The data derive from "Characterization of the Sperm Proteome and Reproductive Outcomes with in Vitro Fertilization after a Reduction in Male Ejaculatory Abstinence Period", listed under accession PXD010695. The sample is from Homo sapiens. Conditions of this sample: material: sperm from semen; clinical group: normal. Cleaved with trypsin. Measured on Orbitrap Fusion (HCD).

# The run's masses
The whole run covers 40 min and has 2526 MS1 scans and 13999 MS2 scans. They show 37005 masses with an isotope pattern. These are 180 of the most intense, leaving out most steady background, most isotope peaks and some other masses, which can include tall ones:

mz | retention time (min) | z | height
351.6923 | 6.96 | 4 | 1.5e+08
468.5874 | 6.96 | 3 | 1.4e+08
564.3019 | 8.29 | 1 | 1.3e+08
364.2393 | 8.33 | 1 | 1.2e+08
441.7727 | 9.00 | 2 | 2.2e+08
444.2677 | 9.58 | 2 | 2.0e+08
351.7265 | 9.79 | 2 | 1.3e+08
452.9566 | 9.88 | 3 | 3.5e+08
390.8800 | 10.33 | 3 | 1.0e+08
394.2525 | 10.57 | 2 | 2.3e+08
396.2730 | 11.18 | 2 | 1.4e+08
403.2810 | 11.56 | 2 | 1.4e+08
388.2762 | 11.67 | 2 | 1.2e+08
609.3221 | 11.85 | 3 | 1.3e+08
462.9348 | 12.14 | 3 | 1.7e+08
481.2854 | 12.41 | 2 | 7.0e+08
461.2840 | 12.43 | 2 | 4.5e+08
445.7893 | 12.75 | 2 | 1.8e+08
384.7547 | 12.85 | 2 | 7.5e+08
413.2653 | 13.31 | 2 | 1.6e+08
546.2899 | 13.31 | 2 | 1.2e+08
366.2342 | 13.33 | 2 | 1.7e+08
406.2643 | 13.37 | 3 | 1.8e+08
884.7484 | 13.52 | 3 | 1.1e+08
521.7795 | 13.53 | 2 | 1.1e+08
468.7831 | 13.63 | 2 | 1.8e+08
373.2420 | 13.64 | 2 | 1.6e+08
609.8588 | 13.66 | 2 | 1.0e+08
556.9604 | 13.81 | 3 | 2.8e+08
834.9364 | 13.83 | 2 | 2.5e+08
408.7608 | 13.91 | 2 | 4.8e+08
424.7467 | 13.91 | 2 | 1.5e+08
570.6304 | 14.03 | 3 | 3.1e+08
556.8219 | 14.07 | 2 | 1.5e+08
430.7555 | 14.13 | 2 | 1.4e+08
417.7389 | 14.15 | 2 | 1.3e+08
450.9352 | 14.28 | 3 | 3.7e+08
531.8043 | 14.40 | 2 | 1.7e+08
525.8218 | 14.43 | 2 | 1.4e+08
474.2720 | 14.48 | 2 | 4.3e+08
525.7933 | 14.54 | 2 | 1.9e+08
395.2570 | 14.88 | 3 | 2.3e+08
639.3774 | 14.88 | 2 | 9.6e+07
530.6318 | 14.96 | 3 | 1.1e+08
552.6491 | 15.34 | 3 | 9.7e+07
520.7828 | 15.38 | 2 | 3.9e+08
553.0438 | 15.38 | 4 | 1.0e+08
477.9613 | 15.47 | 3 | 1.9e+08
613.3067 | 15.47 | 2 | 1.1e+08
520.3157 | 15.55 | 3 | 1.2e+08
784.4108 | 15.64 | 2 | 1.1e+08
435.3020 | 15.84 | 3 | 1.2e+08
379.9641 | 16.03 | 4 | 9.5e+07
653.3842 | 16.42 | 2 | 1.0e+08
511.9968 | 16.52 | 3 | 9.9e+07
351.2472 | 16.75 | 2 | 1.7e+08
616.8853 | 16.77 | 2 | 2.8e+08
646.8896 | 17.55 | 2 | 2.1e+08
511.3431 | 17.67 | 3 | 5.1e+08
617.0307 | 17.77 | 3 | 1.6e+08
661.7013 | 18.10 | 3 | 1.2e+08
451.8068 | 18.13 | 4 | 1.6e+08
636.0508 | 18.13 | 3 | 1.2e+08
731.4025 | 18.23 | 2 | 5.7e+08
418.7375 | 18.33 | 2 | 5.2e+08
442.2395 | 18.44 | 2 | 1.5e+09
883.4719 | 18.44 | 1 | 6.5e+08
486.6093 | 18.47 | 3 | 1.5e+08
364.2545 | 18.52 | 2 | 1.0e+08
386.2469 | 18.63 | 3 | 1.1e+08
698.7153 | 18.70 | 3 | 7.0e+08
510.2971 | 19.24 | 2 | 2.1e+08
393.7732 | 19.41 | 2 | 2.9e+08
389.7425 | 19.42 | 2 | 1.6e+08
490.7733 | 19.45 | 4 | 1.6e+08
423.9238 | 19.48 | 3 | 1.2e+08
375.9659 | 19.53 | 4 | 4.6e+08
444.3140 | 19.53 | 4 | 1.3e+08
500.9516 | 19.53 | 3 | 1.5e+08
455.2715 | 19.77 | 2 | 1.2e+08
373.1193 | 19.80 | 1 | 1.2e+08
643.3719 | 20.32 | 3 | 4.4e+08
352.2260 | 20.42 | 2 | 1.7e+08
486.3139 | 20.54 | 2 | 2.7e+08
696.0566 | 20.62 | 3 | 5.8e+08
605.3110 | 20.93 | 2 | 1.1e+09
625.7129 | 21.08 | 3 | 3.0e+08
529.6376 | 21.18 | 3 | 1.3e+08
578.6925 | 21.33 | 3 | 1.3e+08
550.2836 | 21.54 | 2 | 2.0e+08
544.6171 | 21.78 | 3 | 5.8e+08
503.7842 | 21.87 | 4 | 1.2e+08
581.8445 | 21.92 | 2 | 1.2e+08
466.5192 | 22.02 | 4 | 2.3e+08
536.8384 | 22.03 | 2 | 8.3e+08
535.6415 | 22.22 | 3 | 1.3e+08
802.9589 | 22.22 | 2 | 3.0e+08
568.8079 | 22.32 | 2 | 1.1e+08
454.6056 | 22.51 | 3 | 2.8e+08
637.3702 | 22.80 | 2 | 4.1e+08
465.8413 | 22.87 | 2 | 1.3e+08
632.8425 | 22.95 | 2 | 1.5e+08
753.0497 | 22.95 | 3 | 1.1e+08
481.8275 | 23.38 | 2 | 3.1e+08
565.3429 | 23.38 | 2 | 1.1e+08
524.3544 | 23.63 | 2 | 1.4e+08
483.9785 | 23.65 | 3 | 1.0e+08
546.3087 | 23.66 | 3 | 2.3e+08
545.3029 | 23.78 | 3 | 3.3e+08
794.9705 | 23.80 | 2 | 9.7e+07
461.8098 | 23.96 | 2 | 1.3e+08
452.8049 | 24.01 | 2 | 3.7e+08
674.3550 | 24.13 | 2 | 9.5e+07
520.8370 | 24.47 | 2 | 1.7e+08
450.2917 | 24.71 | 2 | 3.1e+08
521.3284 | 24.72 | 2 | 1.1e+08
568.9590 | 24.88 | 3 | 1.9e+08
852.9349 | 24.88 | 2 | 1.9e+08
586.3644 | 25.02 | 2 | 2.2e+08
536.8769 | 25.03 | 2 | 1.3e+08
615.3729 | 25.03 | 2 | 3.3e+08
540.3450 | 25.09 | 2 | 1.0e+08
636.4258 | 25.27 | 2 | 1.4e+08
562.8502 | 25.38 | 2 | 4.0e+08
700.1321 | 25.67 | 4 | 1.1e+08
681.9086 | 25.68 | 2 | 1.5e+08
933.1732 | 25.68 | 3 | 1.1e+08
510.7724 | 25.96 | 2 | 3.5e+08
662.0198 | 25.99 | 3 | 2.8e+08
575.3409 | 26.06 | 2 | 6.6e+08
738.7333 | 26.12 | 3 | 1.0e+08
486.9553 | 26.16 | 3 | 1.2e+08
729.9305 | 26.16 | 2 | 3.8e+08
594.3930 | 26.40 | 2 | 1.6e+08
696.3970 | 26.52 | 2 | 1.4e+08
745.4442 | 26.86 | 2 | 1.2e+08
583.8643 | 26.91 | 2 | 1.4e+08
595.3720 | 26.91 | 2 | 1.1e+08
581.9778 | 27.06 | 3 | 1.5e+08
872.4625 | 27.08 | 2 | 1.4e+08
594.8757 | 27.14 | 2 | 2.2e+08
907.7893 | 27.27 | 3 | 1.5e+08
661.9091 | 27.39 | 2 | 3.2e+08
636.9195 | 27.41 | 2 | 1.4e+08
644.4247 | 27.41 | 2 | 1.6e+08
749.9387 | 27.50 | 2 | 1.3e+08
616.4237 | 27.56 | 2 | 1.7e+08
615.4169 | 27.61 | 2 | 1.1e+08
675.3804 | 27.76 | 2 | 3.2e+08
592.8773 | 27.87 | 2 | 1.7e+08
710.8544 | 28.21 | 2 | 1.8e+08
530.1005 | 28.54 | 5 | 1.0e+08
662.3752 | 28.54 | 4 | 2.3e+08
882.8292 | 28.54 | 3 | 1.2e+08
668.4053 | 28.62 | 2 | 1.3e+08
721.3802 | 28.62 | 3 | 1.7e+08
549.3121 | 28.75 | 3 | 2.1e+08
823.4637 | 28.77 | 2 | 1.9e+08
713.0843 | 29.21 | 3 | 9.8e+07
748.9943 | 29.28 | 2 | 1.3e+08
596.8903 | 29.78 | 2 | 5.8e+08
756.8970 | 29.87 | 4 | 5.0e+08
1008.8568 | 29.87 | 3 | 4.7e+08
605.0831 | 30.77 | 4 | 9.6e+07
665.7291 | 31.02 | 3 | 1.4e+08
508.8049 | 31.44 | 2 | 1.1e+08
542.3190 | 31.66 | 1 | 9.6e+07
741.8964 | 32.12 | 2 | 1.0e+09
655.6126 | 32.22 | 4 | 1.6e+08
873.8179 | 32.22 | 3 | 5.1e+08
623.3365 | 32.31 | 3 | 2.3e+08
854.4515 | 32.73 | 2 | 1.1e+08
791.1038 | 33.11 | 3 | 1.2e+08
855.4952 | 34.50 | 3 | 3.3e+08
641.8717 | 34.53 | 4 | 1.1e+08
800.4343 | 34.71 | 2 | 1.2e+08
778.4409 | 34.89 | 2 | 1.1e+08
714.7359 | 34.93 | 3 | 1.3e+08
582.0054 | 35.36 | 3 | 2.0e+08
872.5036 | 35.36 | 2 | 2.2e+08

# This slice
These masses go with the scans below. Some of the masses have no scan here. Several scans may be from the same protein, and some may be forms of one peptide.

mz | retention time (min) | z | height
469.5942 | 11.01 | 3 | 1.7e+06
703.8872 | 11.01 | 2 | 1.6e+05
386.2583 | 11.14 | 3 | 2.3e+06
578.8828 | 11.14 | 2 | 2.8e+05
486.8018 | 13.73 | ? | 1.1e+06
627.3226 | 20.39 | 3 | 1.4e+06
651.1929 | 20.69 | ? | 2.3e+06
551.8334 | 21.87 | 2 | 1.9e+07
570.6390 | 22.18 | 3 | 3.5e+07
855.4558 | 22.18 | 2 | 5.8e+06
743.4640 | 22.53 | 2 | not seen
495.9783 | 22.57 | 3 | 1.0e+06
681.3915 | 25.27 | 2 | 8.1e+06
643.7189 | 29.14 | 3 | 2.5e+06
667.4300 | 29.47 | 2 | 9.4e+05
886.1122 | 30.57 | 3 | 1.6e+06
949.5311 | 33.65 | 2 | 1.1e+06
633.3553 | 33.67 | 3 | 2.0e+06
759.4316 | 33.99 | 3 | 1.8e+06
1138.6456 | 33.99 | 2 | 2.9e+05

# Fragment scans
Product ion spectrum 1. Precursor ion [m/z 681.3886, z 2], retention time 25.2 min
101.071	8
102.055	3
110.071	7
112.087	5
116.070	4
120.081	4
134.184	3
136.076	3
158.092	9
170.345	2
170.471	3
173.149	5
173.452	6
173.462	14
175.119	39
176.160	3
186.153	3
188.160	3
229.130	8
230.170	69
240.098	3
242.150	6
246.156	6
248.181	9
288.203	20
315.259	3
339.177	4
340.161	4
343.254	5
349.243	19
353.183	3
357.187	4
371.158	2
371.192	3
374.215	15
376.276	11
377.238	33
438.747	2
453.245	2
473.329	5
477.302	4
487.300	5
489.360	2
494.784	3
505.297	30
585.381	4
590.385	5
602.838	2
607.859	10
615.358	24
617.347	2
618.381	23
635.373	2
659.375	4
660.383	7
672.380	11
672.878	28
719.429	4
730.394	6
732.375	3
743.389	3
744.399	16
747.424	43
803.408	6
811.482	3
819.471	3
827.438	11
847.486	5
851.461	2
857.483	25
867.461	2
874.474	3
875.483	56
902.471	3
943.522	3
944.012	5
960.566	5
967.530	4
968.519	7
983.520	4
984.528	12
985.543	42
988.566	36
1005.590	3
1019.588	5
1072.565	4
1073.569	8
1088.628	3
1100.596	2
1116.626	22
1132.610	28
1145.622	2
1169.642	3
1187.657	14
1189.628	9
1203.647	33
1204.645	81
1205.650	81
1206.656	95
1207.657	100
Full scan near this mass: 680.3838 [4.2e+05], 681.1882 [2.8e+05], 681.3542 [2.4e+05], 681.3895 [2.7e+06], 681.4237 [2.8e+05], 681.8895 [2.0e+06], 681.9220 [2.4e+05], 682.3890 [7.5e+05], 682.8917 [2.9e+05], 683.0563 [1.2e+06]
Ion assignments:
y1: 175.119
y2: 246.156
y3: 374.215
y4: 487.300
y5: 615.358
y6: 744.399
y7: 857.483
y8: 985.543
b1: 377.238
b2: 505.297
b3: 618.381
b4: 747.424
b5: 875.483
b6: 988.566
b7: 1116.626
b8: 1187.657
y1-NH3: 158.092
y2-NH3: 229.130
y3-NH3: 357.187
y8-H2O: 967.530
y8-NH3: 968.519
b4-NH3: 730.394
b8-H2O: 1169.642
a1: 349.243
a2: 477.302
a3: 590.385
a4: 719.429
a5: 847.486
a6: 960.566
a7: 1088.628
parent-H2O 2+: 672.380
parent-NH3 2+: 672.878
internal QL: 242.150
internal QLE-H2O: 353.183
internal QLE: 371.192
imm(Q): 101.071
imm(E): 102.055
imm(R-NH3): 112.087
imm(F): 120.081
cleaved tag: 230.170
Putative IDs:
1. [TMT6plex]-FQLEQLQAR (confident)

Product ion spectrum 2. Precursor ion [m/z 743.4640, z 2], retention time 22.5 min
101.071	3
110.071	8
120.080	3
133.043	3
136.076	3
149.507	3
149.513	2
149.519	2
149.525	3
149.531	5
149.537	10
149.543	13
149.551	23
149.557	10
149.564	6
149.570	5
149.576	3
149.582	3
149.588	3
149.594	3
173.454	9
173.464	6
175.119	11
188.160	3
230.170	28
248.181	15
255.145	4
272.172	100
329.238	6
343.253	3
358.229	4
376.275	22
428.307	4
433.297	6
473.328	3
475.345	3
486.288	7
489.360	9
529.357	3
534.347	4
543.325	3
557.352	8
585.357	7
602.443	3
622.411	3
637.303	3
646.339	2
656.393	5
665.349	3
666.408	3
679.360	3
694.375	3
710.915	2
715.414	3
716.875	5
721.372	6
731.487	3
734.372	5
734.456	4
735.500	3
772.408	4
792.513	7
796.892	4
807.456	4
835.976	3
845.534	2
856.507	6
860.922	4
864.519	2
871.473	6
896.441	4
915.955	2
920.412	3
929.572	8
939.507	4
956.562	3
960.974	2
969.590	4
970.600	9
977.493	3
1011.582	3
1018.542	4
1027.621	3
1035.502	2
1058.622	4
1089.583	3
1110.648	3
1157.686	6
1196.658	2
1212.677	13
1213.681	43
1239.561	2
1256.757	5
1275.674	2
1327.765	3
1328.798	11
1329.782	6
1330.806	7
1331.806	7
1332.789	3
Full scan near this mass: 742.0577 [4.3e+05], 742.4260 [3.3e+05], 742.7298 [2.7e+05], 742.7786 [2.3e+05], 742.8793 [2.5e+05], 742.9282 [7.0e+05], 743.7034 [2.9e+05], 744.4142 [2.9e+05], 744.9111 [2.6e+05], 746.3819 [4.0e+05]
Ion assignments:
y1: 376.275
y2: 475.345
y3: 622.411
y4: 735.500
y5: 792.513
y6: 929.572
y7: 1058.622
y8: 1157.686
b1: 329.238
b2: 428.307
b3: 557.352
b6: 864.519
b7: 1011.582
b8: 1110.648
a3: 529.357
parent-H2O 2+: 734.456
imm(H): 110.071
imm(F): 120.080
cleaved tag: 230.170
Putative IDs:
1. [TMT6plex]-VVEHGLFVK[TMT6plex] (confident)
Probably co-isolated: [TMT6plex]-QQVASLIGADPR (2+), giving y1 175.119, y2 272.172, b2 486.288, b3 585.357, b4 656.393, b6 856.507, b7 969.590, b10 1212.677

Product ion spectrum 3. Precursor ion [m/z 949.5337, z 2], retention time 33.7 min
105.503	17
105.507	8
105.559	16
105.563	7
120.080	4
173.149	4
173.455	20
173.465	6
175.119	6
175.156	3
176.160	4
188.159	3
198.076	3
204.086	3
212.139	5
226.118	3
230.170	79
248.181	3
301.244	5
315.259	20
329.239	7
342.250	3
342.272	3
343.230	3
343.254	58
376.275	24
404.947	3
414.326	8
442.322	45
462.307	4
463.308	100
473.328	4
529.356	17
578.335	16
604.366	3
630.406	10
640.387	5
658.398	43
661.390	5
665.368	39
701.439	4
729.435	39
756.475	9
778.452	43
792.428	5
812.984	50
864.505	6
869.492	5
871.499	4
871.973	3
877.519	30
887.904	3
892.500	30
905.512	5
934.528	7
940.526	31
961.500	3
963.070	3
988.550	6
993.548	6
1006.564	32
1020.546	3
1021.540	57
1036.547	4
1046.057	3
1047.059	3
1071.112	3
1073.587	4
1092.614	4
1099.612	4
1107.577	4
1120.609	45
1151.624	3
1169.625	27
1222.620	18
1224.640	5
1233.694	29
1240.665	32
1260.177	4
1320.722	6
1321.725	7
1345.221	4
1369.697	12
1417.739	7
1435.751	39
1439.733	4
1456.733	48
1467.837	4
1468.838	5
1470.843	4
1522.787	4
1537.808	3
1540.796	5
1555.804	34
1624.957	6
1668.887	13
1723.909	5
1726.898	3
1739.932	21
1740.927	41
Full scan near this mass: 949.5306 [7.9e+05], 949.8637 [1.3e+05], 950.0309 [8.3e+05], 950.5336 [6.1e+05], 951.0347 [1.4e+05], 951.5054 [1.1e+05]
Ion assignments:
y1: 376.275
y2: 463.308
y3: 578.335
y4: 665.368
y5: 778.452
y6: 877.519
y7: 1006.564
y8: 1169.625
y9: 1240.665
y10: 1369.697
y11: 1456.733
y12: 1555.804
b1: 343.254
b2: 442.322
b3: 529.356
b4: 658.398
b5: 729.435
b6: 892.500
b7: 1021.540
b8: 1120.609
b9: 1233.694
b10: 1320.722
b11: 1435.751
b12: 1522.787
y7-H2O: 988.550
y8-H2O: 1151.624
y12-H2O: 1537.808
b4-H2O: 640.387
b11-H2O: 1417.739
a1: 315.259
a2: 414.326
a4: 630.406
a5: 701.439
a6: 864.505
a7: 993.548
a8: 1092.614
parent-H2O 2+: 940.526
cleaved tag: 230.170
b10 isotope: 1321.725
Putative IDs:
1. [TMT6plex]-LVSEAYEVLSDSK[TMT6plex] (confident)

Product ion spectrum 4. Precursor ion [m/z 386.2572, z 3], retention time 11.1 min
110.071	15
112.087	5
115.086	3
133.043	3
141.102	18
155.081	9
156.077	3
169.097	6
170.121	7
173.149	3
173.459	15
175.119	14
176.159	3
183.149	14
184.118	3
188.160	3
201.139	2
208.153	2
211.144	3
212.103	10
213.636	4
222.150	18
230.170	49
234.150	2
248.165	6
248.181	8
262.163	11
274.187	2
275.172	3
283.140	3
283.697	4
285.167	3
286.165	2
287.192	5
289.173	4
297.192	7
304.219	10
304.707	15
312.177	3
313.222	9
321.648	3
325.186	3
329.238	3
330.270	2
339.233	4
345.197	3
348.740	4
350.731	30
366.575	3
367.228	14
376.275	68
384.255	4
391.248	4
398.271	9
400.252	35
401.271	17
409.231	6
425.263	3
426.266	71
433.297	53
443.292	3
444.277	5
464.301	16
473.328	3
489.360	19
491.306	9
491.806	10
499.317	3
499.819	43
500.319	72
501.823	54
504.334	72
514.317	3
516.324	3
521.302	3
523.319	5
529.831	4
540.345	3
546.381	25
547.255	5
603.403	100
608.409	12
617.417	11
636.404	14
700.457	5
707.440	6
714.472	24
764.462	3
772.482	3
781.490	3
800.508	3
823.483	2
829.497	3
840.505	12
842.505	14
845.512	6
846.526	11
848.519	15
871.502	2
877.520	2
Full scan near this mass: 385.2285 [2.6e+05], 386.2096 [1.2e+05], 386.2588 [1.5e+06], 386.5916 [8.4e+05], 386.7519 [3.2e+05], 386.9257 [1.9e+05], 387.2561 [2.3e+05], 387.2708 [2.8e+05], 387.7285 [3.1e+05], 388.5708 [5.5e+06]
Ion assignments:
y1: 376.275
y2: 433.297
y3: 504.334
y4: 617.417
y5: 714.472
b1: 287.192
b2: 443.292
b2 2+: 222.150
b3: 540.345
b6: 781.490
b6 2+: 391.248
b2-NH3: 426.266
b2-NH3 2+: 213.636
b3-NH3: 523.319
b3-NH3 2+: 262.163
b4-NH3: 636.404
b5-NH3: 707.440
b6-NH3: 764.462
imm(R-NH3): 112.087
cleaved tag: 230.170
Putative IDs:
1. [TMT6plex]-GRPIAGK[TMT6plex] (confident)

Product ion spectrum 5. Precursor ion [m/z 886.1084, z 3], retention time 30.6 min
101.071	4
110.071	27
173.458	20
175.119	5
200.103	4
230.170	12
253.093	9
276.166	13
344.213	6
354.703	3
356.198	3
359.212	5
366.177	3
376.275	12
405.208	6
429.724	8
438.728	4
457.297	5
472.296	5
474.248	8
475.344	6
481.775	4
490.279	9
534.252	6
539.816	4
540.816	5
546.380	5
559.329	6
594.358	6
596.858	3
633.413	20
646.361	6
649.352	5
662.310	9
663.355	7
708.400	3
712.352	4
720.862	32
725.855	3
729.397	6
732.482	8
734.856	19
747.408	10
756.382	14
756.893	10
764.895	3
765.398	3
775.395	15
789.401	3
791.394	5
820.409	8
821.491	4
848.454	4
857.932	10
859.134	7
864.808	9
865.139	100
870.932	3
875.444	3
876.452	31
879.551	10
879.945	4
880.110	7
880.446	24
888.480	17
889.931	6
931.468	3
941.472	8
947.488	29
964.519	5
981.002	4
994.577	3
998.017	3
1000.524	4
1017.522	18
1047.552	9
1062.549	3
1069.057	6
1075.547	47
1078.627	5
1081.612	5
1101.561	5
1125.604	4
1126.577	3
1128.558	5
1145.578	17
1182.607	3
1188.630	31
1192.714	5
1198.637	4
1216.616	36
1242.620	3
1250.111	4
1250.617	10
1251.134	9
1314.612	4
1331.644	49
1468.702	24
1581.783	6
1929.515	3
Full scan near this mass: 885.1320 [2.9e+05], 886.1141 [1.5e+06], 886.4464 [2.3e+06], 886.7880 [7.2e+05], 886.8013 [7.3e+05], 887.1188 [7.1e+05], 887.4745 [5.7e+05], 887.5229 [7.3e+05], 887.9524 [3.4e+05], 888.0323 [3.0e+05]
Ion assignments:
y1: 175.119
y2: 276.166
y3: 405.208
y4: 534.252
y5: 662.310
y6: 775.395
y7: 888.480
y8: 1017.522
y9: 1145.578
y10: 1216.616
y11: 1331.644
y12: 1468.702
y12 2+: 734.856
y13: 1581.783
y13 2+: 791.394
b1: 359.212
b2: 472.296
b3: 559.329
b4: 646.361
b5: 747.408
b6: 876.452
b7: 947.488
b8: 1075.547
b9: 1188.630
b10 2+: 663.355
b11 2+: 720.862
b12 2+: 756.382
b13 2+: 820.409
b15 2+: 941.472
b16 2+: 998.017
y9-NH3: 1128.558
y11-NH3: 1314.612
y12-H2O 2+: 725.855
b5-H2O: 729.397
b11-NH3 2+: 712.352
a6: 848.454
a8: 1047.552
parent-H2O 3+: 880.110
internal AQ: 200.103
internal HD: 253.093
internal LHD: 366.177
imm(Q): 101.071
imm(H): 110.071
cleaved tag: 230.170
Putative IDs:
1. [TMT6plex]-ELSSTEAQLHDAQELLQEETR (probable)

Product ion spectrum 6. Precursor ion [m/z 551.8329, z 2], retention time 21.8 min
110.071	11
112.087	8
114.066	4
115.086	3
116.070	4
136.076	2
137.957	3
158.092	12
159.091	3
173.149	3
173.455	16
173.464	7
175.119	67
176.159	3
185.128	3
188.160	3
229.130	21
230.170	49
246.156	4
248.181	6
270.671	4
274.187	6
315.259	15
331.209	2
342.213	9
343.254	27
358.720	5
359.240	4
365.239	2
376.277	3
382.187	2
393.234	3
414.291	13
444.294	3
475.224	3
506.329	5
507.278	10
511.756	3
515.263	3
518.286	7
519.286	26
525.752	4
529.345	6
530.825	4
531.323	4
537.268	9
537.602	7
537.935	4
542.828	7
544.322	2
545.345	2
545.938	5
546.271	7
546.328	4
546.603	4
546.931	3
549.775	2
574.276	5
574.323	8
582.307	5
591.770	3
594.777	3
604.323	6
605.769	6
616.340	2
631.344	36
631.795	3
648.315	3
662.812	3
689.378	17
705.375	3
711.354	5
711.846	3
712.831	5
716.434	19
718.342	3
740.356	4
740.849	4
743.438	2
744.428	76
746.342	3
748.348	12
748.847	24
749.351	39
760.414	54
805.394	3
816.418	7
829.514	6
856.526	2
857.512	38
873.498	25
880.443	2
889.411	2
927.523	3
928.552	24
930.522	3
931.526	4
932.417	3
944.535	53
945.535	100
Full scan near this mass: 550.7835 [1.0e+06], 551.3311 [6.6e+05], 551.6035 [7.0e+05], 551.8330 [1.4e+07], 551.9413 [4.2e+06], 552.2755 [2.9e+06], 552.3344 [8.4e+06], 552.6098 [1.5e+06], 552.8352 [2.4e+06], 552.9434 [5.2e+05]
Ion assignments:
y1: 175.119
y2: 246.156
y3: 359.240
y5: 529.345
y6: 689.378
y7: 760.414
b1: 343.254
b2: 414.291
b3: 574.323
b4: 631.344
b5: 744.428
b6: 857.512
b7: 928.552
y1-NH3: 158.092
y2-NH3: 229.130
y3-NH3: 342.213
a1: 315.259
a3: 546.328
a5: 716.434
a6: 829.514
parent-H2O 2+: 542.828
internal IA: 185.128
imm(R-NH3): 112.087
cleaved tag: 230.170
Putative IDs:
1. [TMT6plex]-LAC[Carbamidomethyl]GIIAR (confident)

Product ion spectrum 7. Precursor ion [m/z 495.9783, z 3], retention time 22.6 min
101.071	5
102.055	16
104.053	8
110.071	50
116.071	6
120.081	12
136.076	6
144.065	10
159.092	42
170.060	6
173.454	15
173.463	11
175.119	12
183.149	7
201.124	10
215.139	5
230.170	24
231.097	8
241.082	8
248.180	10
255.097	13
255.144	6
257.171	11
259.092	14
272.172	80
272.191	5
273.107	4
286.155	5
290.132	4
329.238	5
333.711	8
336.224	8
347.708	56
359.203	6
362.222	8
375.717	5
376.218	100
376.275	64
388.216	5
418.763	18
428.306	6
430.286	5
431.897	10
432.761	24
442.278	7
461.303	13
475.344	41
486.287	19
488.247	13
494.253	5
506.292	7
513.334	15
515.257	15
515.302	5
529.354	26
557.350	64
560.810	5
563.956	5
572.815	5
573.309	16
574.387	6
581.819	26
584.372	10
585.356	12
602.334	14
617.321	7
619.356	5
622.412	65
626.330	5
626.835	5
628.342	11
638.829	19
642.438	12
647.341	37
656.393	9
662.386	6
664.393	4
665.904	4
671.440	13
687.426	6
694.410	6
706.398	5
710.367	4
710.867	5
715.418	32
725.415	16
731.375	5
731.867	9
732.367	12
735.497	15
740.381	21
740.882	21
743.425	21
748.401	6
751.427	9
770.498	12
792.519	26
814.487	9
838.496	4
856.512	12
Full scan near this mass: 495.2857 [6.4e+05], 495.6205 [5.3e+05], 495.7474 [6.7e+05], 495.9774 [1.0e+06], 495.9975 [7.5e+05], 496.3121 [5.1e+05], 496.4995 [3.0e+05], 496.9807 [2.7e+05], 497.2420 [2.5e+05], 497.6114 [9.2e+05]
The same neutral mass as scan 2, in a different charge state and at about the same time. Recurring here: scan 2's b1, b2, b3, y1, y2, y3, y4 and y5.
Ion assignments:
y1: 376.275
y2: 475.344
y3: 622.412
y4: 735.497
y5: 792.519
b1: 329.238
b2: 428.306
b3: 557.350
b4: 694.410
b4 2+: 347.708
b5: 751.427
b5 2+: 376.218
b6 2+: 432.761
b7 2+: 506.292
a3: 529.354
imm(E): 102.055
imm(H): 110.071
imm(F): 120.081
cleaved tag: 230.170
Putative IDs:
1. [TMT6plex]-VVEHGLFVK[TMT6plex] (confident)

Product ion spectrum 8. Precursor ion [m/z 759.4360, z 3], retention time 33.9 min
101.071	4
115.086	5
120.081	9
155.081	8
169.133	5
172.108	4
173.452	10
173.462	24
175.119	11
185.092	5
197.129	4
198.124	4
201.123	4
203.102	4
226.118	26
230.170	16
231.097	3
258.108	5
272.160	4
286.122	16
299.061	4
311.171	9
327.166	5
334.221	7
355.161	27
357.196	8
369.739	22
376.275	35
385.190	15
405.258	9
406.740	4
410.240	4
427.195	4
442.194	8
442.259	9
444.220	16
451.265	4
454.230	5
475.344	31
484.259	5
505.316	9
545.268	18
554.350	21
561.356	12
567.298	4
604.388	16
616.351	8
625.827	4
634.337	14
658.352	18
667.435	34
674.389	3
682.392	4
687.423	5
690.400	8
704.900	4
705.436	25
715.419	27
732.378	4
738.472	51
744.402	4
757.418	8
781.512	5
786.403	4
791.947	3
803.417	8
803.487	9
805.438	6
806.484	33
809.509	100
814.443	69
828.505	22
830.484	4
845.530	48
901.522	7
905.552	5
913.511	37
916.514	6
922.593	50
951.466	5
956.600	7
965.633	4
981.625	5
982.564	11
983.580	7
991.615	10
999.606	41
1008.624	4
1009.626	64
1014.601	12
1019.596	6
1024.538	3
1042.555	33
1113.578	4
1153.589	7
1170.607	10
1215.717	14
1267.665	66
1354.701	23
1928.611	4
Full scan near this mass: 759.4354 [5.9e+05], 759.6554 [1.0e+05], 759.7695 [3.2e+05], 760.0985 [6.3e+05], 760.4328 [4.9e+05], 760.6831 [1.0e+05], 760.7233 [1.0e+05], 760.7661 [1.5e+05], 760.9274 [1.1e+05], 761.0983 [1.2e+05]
Ion assignments:
y1: 175.119
y4: 444.220
y5: 545.268
y6: 658.352
y7: 757.418
y8: 814.443
y9: 913.511
y10: 1042.555
y11: 1170.607
y12: 1267.665
y12 2+: 634.337
y13: 1354.701
y16 2+: 805.438
b4: 554.350
b5: 667.435
b6: 738.472
b7: 809.509
b8: 922.593
b9: 1009.626
y4-NH3: 427.195
y10-H2O: 1024.538
y11-NH3: 1153.589
y12-NH3 2+: 625.827
b9-H2O: 991.615
a7: 781.512
a9: 981.625
internal GP: 155.081
internal SP: 185.092
internal PQ-CO: 198.124
internal IS: 201.123
internal PQ: 226.118
internal QE: 258.108
internal AIS: 272.160
internal PQE: 355.161
internal SPQE: 442.194
internal PQEV: 454.230
imm(Q): 101.071
cleaved tag: 230.170
Putative IDs:
1. [TMT6plex]-PGGLLAAISPQEVGVLTGPDR (confident)

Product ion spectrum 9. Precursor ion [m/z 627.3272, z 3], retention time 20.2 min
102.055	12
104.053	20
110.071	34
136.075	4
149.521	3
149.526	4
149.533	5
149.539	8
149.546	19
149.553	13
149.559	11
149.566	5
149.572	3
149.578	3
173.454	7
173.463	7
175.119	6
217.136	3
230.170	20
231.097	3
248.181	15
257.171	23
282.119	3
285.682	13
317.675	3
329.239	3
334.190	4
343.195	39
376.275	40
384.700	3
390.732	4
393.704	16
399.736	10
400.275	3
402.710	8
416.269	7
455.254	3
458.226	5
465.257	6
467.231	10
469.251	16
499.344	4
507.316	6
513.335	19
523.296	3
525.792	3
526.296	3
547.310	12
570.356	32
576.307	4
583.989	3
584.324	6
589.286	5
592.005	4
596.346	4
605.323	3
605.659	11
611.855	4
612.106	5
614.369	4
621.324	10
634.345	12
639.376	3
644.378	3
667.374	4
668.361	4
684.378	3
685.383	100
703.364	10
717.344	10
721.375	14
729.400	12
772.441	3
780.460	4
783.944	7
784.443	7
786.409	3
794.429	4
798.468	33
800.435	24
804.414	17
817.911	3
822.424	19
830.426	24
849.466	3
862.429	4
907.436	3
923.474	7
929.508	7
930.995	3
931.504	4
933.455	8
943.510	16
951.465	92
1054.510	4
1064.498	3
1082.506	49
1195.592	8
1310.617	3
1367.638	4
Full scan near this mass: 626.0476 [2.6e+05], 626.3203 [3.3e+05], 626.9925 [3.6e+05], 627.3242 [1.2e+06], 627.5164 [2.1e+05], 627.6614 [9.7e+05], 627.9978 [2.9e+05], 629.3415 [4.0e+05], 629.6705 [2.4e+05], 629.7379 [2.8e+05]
Ion assignments:
y1: 376.275
y2: 513.335
y2 2+: 257.171
y3: 570.356
y3 2+: 285.682
y4: 685.383
y4 2+: 343.195
y5: 798.468
y5 2+: 399.736
y6: 929.508
y6 2+: 465.257
b2: 416.269
b3: 547.310
b4: 634.345
b5: 721.375
b6: 822.424
b7: 951.465
b8: 1082.506
b9: 1195.592
b10: 1310.617
b11: 1367.638
y4-H2O: 667.374
y4-NH3: 668.361
b5-H2O: 703.364
b6-H2O: 804.414
b7-H2O: 933.455
b8-H2O: 1064.498
a6: 794.429
a7: 923.474
a8: 1054.510
parent-H2O 3+: 621.324
internal TE: 231.097
imm(E): 102.055
imm(M): 104.053
imm(H): 110.071
cleaved tag: 230.170
Putative IDs:
1. [TMT6plex]-SVMSSTEMIN[Deamidated]GHK[TMT6plex] (confident)

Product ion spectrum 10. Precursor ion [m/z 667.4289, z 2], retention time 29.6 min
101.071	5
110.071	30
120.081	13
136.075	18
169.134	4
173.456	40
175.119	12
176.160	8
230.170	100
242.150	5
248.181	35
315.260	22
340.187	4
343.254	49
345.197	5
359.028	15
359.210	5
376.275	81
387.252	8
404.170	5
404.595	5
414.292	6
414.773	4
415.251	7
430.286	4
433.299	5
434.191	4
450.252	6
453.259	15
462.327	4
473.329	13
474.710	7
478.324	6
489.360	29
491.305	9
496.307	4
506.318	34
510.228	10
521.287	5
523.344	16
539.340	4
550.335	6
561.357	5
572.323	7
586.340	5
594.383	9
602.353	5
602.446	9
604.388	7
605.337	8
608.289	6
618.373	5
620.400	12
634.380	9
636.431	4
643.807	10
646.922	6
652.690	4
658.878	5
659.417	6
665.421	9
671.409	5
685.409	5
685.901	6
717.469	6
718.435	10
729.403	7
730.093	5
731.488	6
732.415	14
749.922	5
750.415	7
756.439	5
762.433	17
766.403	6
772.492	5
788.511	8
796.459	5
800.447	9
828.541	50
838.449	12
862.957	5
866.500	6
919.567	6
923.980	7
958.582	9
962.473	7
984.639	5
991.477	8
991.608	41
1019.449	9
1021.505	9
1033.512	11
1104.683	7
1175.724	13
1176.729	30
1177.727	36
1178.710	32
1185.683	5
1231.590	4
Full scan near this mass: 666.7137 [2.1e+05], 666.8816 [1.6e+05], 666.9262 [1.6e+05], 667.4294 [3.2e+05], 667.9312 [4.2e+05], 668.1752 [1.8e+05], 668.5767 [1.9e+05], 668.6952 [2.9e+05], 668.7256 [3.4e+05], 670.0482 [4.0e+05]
Ion assignments:
y1: 376.275
y2: 489.360
y3: 602.446
y4: 731.488
y5: 828.541
y5 2+: 414.773
y6: 991.608
y6 2+: 496.307
b1: 343.254
b2: 506.318
b4: 732.415
b6: 958.582
a1: 315.260
a2: 478.324
internal PEL: 340.187
imm(Y): 136.075
cleaved tag: 230.170
Putative IDs:
1. [TMT6plex]-IYPELLK[TMT6plex] (confident)

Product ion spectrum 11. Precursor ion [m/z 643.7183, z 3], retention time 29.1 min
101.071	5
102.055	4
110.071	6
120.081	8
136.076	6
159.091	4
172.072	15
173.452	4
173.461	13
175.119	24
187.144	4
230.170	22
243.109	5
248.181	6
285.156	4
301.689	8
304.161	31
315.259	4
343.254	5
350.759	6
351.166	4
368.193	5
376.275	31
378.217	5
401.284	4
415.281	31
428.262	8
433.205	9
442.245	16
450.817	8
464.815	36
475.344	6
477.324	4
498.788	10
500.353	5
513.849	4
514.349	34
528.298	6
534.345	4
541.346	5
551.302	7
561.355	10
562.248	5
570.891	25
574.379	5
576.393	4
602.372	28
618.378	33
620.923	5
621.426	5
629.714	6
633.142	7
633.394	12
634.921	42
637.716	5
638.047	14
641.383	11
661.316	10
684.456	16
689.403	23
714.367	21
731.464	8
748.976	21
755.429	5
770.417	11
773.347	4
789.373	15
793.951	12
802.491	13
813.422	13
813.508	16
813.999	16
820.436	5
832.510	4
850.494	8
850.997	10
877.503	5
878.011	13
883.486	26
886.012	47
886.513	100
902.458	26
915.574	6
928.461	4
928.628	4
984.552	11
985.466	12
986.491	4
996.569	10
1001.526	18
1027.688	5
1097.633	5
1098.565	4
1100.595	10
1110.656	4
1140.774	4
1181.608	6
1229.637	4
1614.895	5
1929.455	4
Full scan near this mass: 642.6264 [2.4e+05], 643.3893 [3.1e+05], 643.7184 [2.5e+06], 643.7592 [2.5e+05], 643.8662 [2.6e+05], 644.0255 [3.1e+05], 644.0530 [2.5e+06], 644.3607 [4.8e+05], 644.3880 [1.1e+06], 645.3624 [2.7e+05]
Ion assignments:
y1: 175.119
y2: 304.161
y3: 433.205
y4: 562.248
y5: 661.316
y6: 789.373
y7: 902.458
y8: 1001.526
y9: 1100.595
y10: 1229.637
y11 2+: 793.951
b1: 343.254
b2 2+: 350.759
b3 2+: 415.281
b4: 928.628
b4 2+: 464.815
b5: 1027.688
b5 2+: 514.349
b6: 1140.774
b6 2+: 570.891
b7 2+: 634.921
b8 2+: 684.456
b9 2+: 748.976
b11 2+: 878.011
a1: 315.259
parent-H2O 3+: 637.716
parent-NH3 3+: 638.047
imm(Q): 101.071
imm(E): 102.055
cleaved tag: 230.170
Putative IDs:
1. [TMT6plex]-LK[TMT6plex]EVVLQVEEER (confident)

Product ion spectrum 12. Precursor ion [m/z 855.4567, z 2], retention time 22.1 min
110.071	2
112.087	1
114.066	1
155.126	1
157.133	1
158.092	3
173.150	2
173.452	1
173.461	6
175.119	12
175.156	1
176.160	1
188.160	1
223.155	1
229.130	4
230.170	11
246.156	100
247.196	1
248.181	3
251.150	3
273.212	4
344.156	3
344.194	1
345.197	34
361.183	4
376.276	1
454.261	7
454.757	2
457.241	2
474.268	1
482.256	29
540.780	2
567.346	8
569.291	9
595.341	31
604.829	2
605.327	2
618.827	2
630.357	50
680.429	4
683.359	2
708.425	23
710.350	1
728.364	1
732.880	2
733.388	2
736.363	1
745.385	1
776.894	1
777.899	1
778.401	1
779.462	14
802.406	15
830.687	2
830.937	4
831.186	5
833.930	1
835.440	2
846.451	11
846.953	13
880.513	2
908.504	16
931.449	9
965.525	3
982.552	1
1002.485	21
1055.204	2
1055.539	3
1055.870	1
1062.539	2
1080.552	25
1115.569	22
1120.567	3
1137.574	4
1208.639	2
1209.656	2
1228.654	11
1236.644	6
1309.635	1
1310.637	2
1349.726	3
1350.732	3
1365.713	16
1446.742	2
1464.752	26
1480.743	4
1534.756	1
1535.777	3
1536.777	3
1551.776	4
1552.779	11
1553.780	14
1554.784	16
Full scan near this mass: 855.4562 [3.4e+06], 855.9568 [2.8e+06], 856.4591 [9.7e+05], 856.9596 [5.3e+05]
Ion assignments:
y1: 175.119
y2: 246.156
y3: 361.183
y4: 474.268
y6: 630.357
y7: 745.385
y8: 802.406
y9: 931.449
y10: 1002.485
y11: 1115.569
y12: 1228.654
y13: 1365.713
y13 2+: 683.359
b1: 345.197
b2: 482.256
b3: 595.341
b4: 708.425
b5: 779.462
b6: 908.504
b7: 965.525
b8: 1080.552
b8 2+: 540.780
b9: 1137.574
b9 2+: 569.291
b10: 1236.644
b10 2+: 618.827
b11: 1349.726
b12: 1464.752
b12 2+: 732.880
y1-NH3: 158.092
y2-NH3: 229.130
y3-NH3: 344.156
y4-NH3: 457.241
y7-NH3: 728.364
b8-H2O: 1062.539
b12-H2O: 1446.742
a2: 454.261
a3: 567.346
a4: 680.429
a6: 880.513
parent-H2O 2+: 846.451
internal HL-CO: 223.155
internal HL: 251.150
imm(H): 110.071
imm(R-NH3): 112.087
cleaved tag: 230.170
b12 2+ isotope: 733.388
parent-H2O 2+ isotope: 846.953
b11 isotope: 1350.732
Putative IDs:
1. [TMT6plex]-DHLLAEGDGVLDAR (confident)

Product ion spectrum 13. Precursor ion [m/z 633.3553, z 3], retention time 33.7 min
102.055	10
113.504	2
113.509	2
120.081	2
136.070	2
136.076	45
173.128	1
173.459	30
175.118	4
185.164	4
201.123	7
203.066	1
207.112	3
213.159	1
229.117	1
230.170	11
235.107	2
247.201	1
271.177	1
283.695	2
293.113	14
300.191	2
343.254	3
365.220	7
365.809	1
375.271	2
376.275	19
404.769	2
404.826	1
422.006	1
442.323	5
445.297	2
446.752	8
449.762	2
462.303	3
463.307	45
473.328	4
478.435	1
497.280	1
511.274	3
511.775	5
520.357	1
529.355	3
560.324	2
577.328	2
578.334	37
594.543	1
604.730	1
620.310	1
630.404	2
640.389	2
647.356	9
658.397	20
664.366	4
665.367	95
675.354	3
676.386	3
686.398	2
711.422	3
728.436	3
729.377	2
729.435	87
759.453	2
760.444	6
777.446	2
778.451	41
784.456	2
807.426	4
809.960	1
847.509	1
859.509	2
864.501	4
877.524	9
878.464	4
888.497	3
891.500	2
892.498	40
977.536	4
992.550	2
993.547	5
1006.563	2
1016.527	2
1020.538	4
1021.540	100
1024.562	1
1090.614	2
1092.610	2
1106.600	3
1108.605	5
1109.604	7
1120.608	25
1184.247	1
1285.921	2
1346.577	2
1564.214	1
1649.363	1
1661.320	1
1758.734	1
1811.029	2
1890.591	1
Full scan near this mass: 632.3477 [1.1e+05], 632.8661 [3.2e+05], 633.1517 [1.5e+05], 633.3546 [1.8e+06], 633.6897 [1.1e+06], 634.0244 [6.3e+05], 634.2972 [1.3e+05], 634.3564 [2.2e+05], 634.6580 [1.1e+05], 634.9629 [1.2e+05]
The same neutral mass as scan 3, at another charge and at about the same time. Recurring here: that scan's b8, y1, y2, y3, y4, y5, y6 and y7.
Ion assignments:
y1: 376.275
y2: 463.307
y3: 578.334
y4: 665.367
y5: 778.451
y6: 877.524
y7: 1006.563
b1: 343.254
b2: 442.323
b3: 529.355
b4: 658.397
b5: 729.435
b6: 892.498
b7: 1021.540
b8: 1120.608
y2-H2O: 445.297
y3-H2O: 560.324
y4-H2O: 647.356
y5-H2O: 760.444
y6-H2O: 859.509
b4-H2O: 640.389
b5-H2O: 711.422
a4: 630.404
a6: 864.501
a7: 993.547
a8: 1092.610
internal LS-CO: 173.128
internal VL-CO: 185.164
internal LS: 201.123
internal SD: 203.066
internal AY-CO: 207.112
internal VL: 213.159
internal EV: 229.117
internal AY: 235.107
internal YE: 293.113
internal VLS: 300.191
imm(E): 102.055
imm(Y): 136.076
cleaved tag: 230.170
Putative IDs:
1. [TMT6plex]-LVSEAYEVLSDSK[TMT6plex] (confident)
Probably co-isolated: [TMT6plex]-FEAVMAVLR (2+), giving y1 175.118, b4 676.386, y7 759.453, b5 807.426, b6 878.464, y8 888.497, b7 977.536, b8 1090.614

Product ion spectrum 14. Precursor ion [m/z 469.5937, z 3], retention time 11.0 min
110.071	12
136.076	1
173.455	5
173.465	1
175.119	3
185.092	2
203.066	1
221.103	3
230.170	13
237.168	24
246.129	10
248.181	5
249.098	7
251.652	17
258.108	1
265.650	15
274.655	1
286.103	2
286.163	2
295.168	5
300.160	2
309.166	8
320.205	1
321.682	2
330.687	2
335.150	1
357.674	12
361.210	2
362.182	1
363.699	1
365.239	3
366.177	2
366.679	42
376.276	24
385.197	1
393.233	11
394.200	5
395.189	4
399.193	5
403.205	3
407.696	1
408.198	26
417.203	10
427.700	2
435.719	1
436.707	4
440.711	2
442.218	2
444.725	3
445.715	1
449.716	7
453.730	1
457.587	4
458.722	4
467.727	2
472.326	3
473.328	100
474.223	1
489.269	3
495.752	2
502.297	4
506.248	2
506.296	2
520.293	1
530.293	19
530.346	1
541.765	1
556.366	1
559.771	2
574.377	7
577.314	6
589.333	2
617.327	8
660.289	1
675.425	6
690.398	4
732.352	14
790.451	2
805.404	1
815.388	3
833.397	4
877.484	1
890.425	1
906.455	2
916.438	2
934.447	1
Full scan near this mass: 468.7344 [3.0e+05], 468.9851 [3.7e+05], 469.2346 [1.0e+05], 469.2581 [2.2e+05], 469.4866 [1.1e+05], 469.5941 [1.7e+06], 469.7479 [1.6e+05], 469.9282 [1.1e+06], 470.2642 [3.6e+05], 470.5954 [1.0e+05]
Ion assignments:
y1: 376.276
y2: 473.328
y2 2+: 237.168
y3: 574.377
y4: 675.425
y5: 790.451
y6: 877.484
b1: 393.233
b2: 530.293
b2 2+: 265.650
b3: 617.327
b3 2+: 309.166
b4: 732.352
b4 2+: 366.679
b5: 833.397
b5 2+: 417.203
b6: 934.447
b6 2+: 467.727
y3-H2O: 556.366
b3-H2O 2+: 300.160
b4-H2O 2+: 357.674
b5-H2O: 815.388
b5-H2O 2+: 408.198
b6-H2O: 916.438
b6-H2O 2+: 458.722
a1: 365.239
a2: 502.297
a3: 589.333
a5: 805.404
a6: 906.455
internal SD: 203.066
imm(H): 110.071
imm(Y): 136.076
cleaved tag: 230.170
Putative IDs:
1. [TMT6plex]-YHSDTTPK[TMT6plex] (confident)

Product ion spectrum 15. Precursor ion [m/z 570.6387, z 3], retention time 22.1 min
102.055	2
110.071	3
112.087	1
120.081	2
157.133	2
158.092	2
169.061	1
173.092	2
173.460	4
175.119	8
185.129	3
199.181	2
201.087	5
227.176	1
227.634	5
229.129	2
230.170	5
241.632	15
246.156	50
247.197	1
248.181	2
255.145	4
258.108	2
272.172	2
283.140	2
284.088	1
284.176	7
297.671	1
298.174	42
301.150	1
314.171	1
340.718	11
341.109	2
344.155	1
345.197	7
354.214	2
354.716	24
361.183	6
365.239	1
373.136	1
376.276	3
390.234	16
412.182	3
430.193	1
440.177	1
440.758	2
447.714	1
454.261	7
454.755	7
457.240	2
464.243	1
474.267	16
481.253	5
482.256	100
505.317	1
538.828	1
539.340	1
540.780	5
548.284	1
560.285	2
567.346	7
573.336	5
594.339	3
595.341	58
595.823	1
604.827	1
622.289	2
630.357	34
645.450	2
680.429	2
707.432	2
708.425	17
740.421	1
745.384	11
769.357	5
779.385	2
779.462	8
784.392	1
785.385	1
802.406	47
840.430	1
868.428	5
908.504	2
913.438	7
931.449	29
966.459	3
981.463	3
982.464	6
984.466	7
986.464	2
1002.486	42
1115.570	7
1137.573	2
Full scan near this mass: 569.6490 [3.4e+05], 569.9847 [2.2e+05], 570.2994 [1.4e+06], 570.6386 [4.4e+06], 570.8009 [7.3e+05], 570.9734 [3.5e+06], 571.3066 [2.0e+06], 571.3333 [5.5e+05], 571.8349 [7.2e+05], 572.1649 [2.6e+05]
Same neutral mass as scan 12, in a different charge state and at about the same time. The peaks in common include scan 12's y3, y4, y6, y7, y8, y9, y10 and y11.
Ion assignments:
y1: 175.119
y2: 246.156
y3: 361.183
y4: 474.267
y5: 573.336
y6: 630.357
y7: 745.384
y8: 802.406
y9: 931.449
y10: 1002.486
y11: 1115.570
b1: 345.197
b2: 482.256
b2 2+: 241.632
b3: 595.341
b3 2+: 298.174
b4: 708.425
b4 2+: 354.716
b5: 779.462
b5 2+: 390.234
b6: 908.504
b6 2+: 454.755
b8 2+: 540.780
b9: 1137.573
y1-NH3: 158.092
y2-NH3: 229.129
y3-NH3: 344.155
y4-NH3: 457.240
y8-H2O: 784.392
y8-NH3: 785.385
y9-H2O: 913.438
y10-H2O: 984.466
b2-H2O: 464.243
b9-H2O 2+: 560.285
a2: 454.261
a3: 567.346
a4: 680.429
internal LA-CO: 157.133
internal AE-CO: 173.092
internal LA: 185.129
internal LL-CO: 199.181
internal AE: 201.087
internal LL: 227.176
internal AEG: 258.108
internal LAE: 314.171
internal AEGD: 373.136
imm(E): 102.055
imm(H): 110.071
imm(R-NH3): 112.087
cleaved tag: 230.170
Putative IDs:
1. [TMT6plex]-DHLLAEGDGVLDAR (confident)

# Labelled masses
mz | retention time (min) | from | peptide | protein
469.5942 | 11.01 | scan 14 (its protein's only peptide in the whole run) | [TMT6plex]-YHSDTTPK[TMT6plex] | IQUB (rests on one peptide)
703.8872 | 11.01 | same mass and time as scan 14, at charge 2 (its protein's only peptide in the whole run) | [TMT6plex]-YHSDTTPK[TMT6plex] | IQUB (rests on one peptide)
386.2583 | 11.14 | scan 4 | [TMT6plex]-GRPIAGK[TMT6plex] | CCS
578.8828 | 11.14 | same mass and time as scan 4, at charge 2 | [TMT6plex]-GRPIAGK[TMT6plex] | CCS
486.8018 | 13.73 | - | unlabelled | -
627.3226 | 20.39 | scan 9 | [TMT6plex]-SVMSSTEMIN[Deamidated]GHK[TMT6plex] | DNAJB8
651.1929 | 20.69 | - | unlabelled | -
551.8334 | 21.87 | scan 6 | [TMT6plex]-LAC[Carbamidomethyl]GIIAR | CCS
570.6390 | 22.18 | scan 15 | [TMT6plex]-DHLLAEGDGVLDAR | PFN3
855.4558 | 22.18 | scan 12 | [TMT6plex]-DHLLAEGDGVLDAR | PFN3
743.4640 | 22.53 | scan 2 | [TMT6plex]-VVEHGLFVK[TMT6plex] | USP4
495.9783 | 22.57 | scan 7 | [TMT6plex]-VVEHGLFVK[TMT6plex] | USP4
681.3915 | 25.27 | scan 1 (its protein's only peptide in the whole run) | [TMT6plex]-FQLEQLQAR | IZUMO2 (rests on one peptide)
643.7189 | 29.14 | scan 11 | [TMT6plex]-LK[TMT6plex]EVVLQVEEER | MYH14
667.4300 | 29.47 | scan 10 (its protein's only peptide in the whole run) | [TMT6plex]-IYPELLK[TMT6plex] | DNAAF5 (rests on one peptide)
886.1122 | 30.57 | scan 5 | [TMT6plex]-ELSSTEAQLHDAQELLQEETR | MYH14
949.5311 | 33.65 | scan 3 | [TMT6plex]-LVSEAYEVLSDSK[TMT6plex] | DNAJB8
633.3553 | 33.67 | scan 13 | [TMT6plex]-LVSEAYEVLSDSK[TMT6plex] | DNAJB8
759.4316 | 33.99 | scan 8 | [TMT6plex]-PGGLLAAISPQEVGVLTGPDR | PFN3
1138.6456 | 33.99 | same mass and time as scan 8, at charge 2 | [TMT6plex]-PGGLLAAISPQEVGVLTGPDR | PFN3

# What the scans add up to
- Scans 3, 9 and 13: 2 peptides of DnaJ homolog subfamily B member 8 (DNAJB8, Q8NHS0). These scans cover residues 48-60 and 181-193 of its 232 residues.
- Scans 4 and 6: 2 peptides of Copper chaperone for superoxide dismutase (CCS, O14618). These scans cover residues 225-232 and 256-262 of its 274 residues.
- Scans 5 and 11: 2 peptides of Myosin-14 (MYH14, Q7Z406). These scans cover residues 1326-1346 and 1868-1879 of its 1995 residues.
- Scans 8, 12 and 15: 2 peptides of Profilin-3 (PFN3, P60673). These scans cover residues 36-56 and 76-89 of its 137 residues.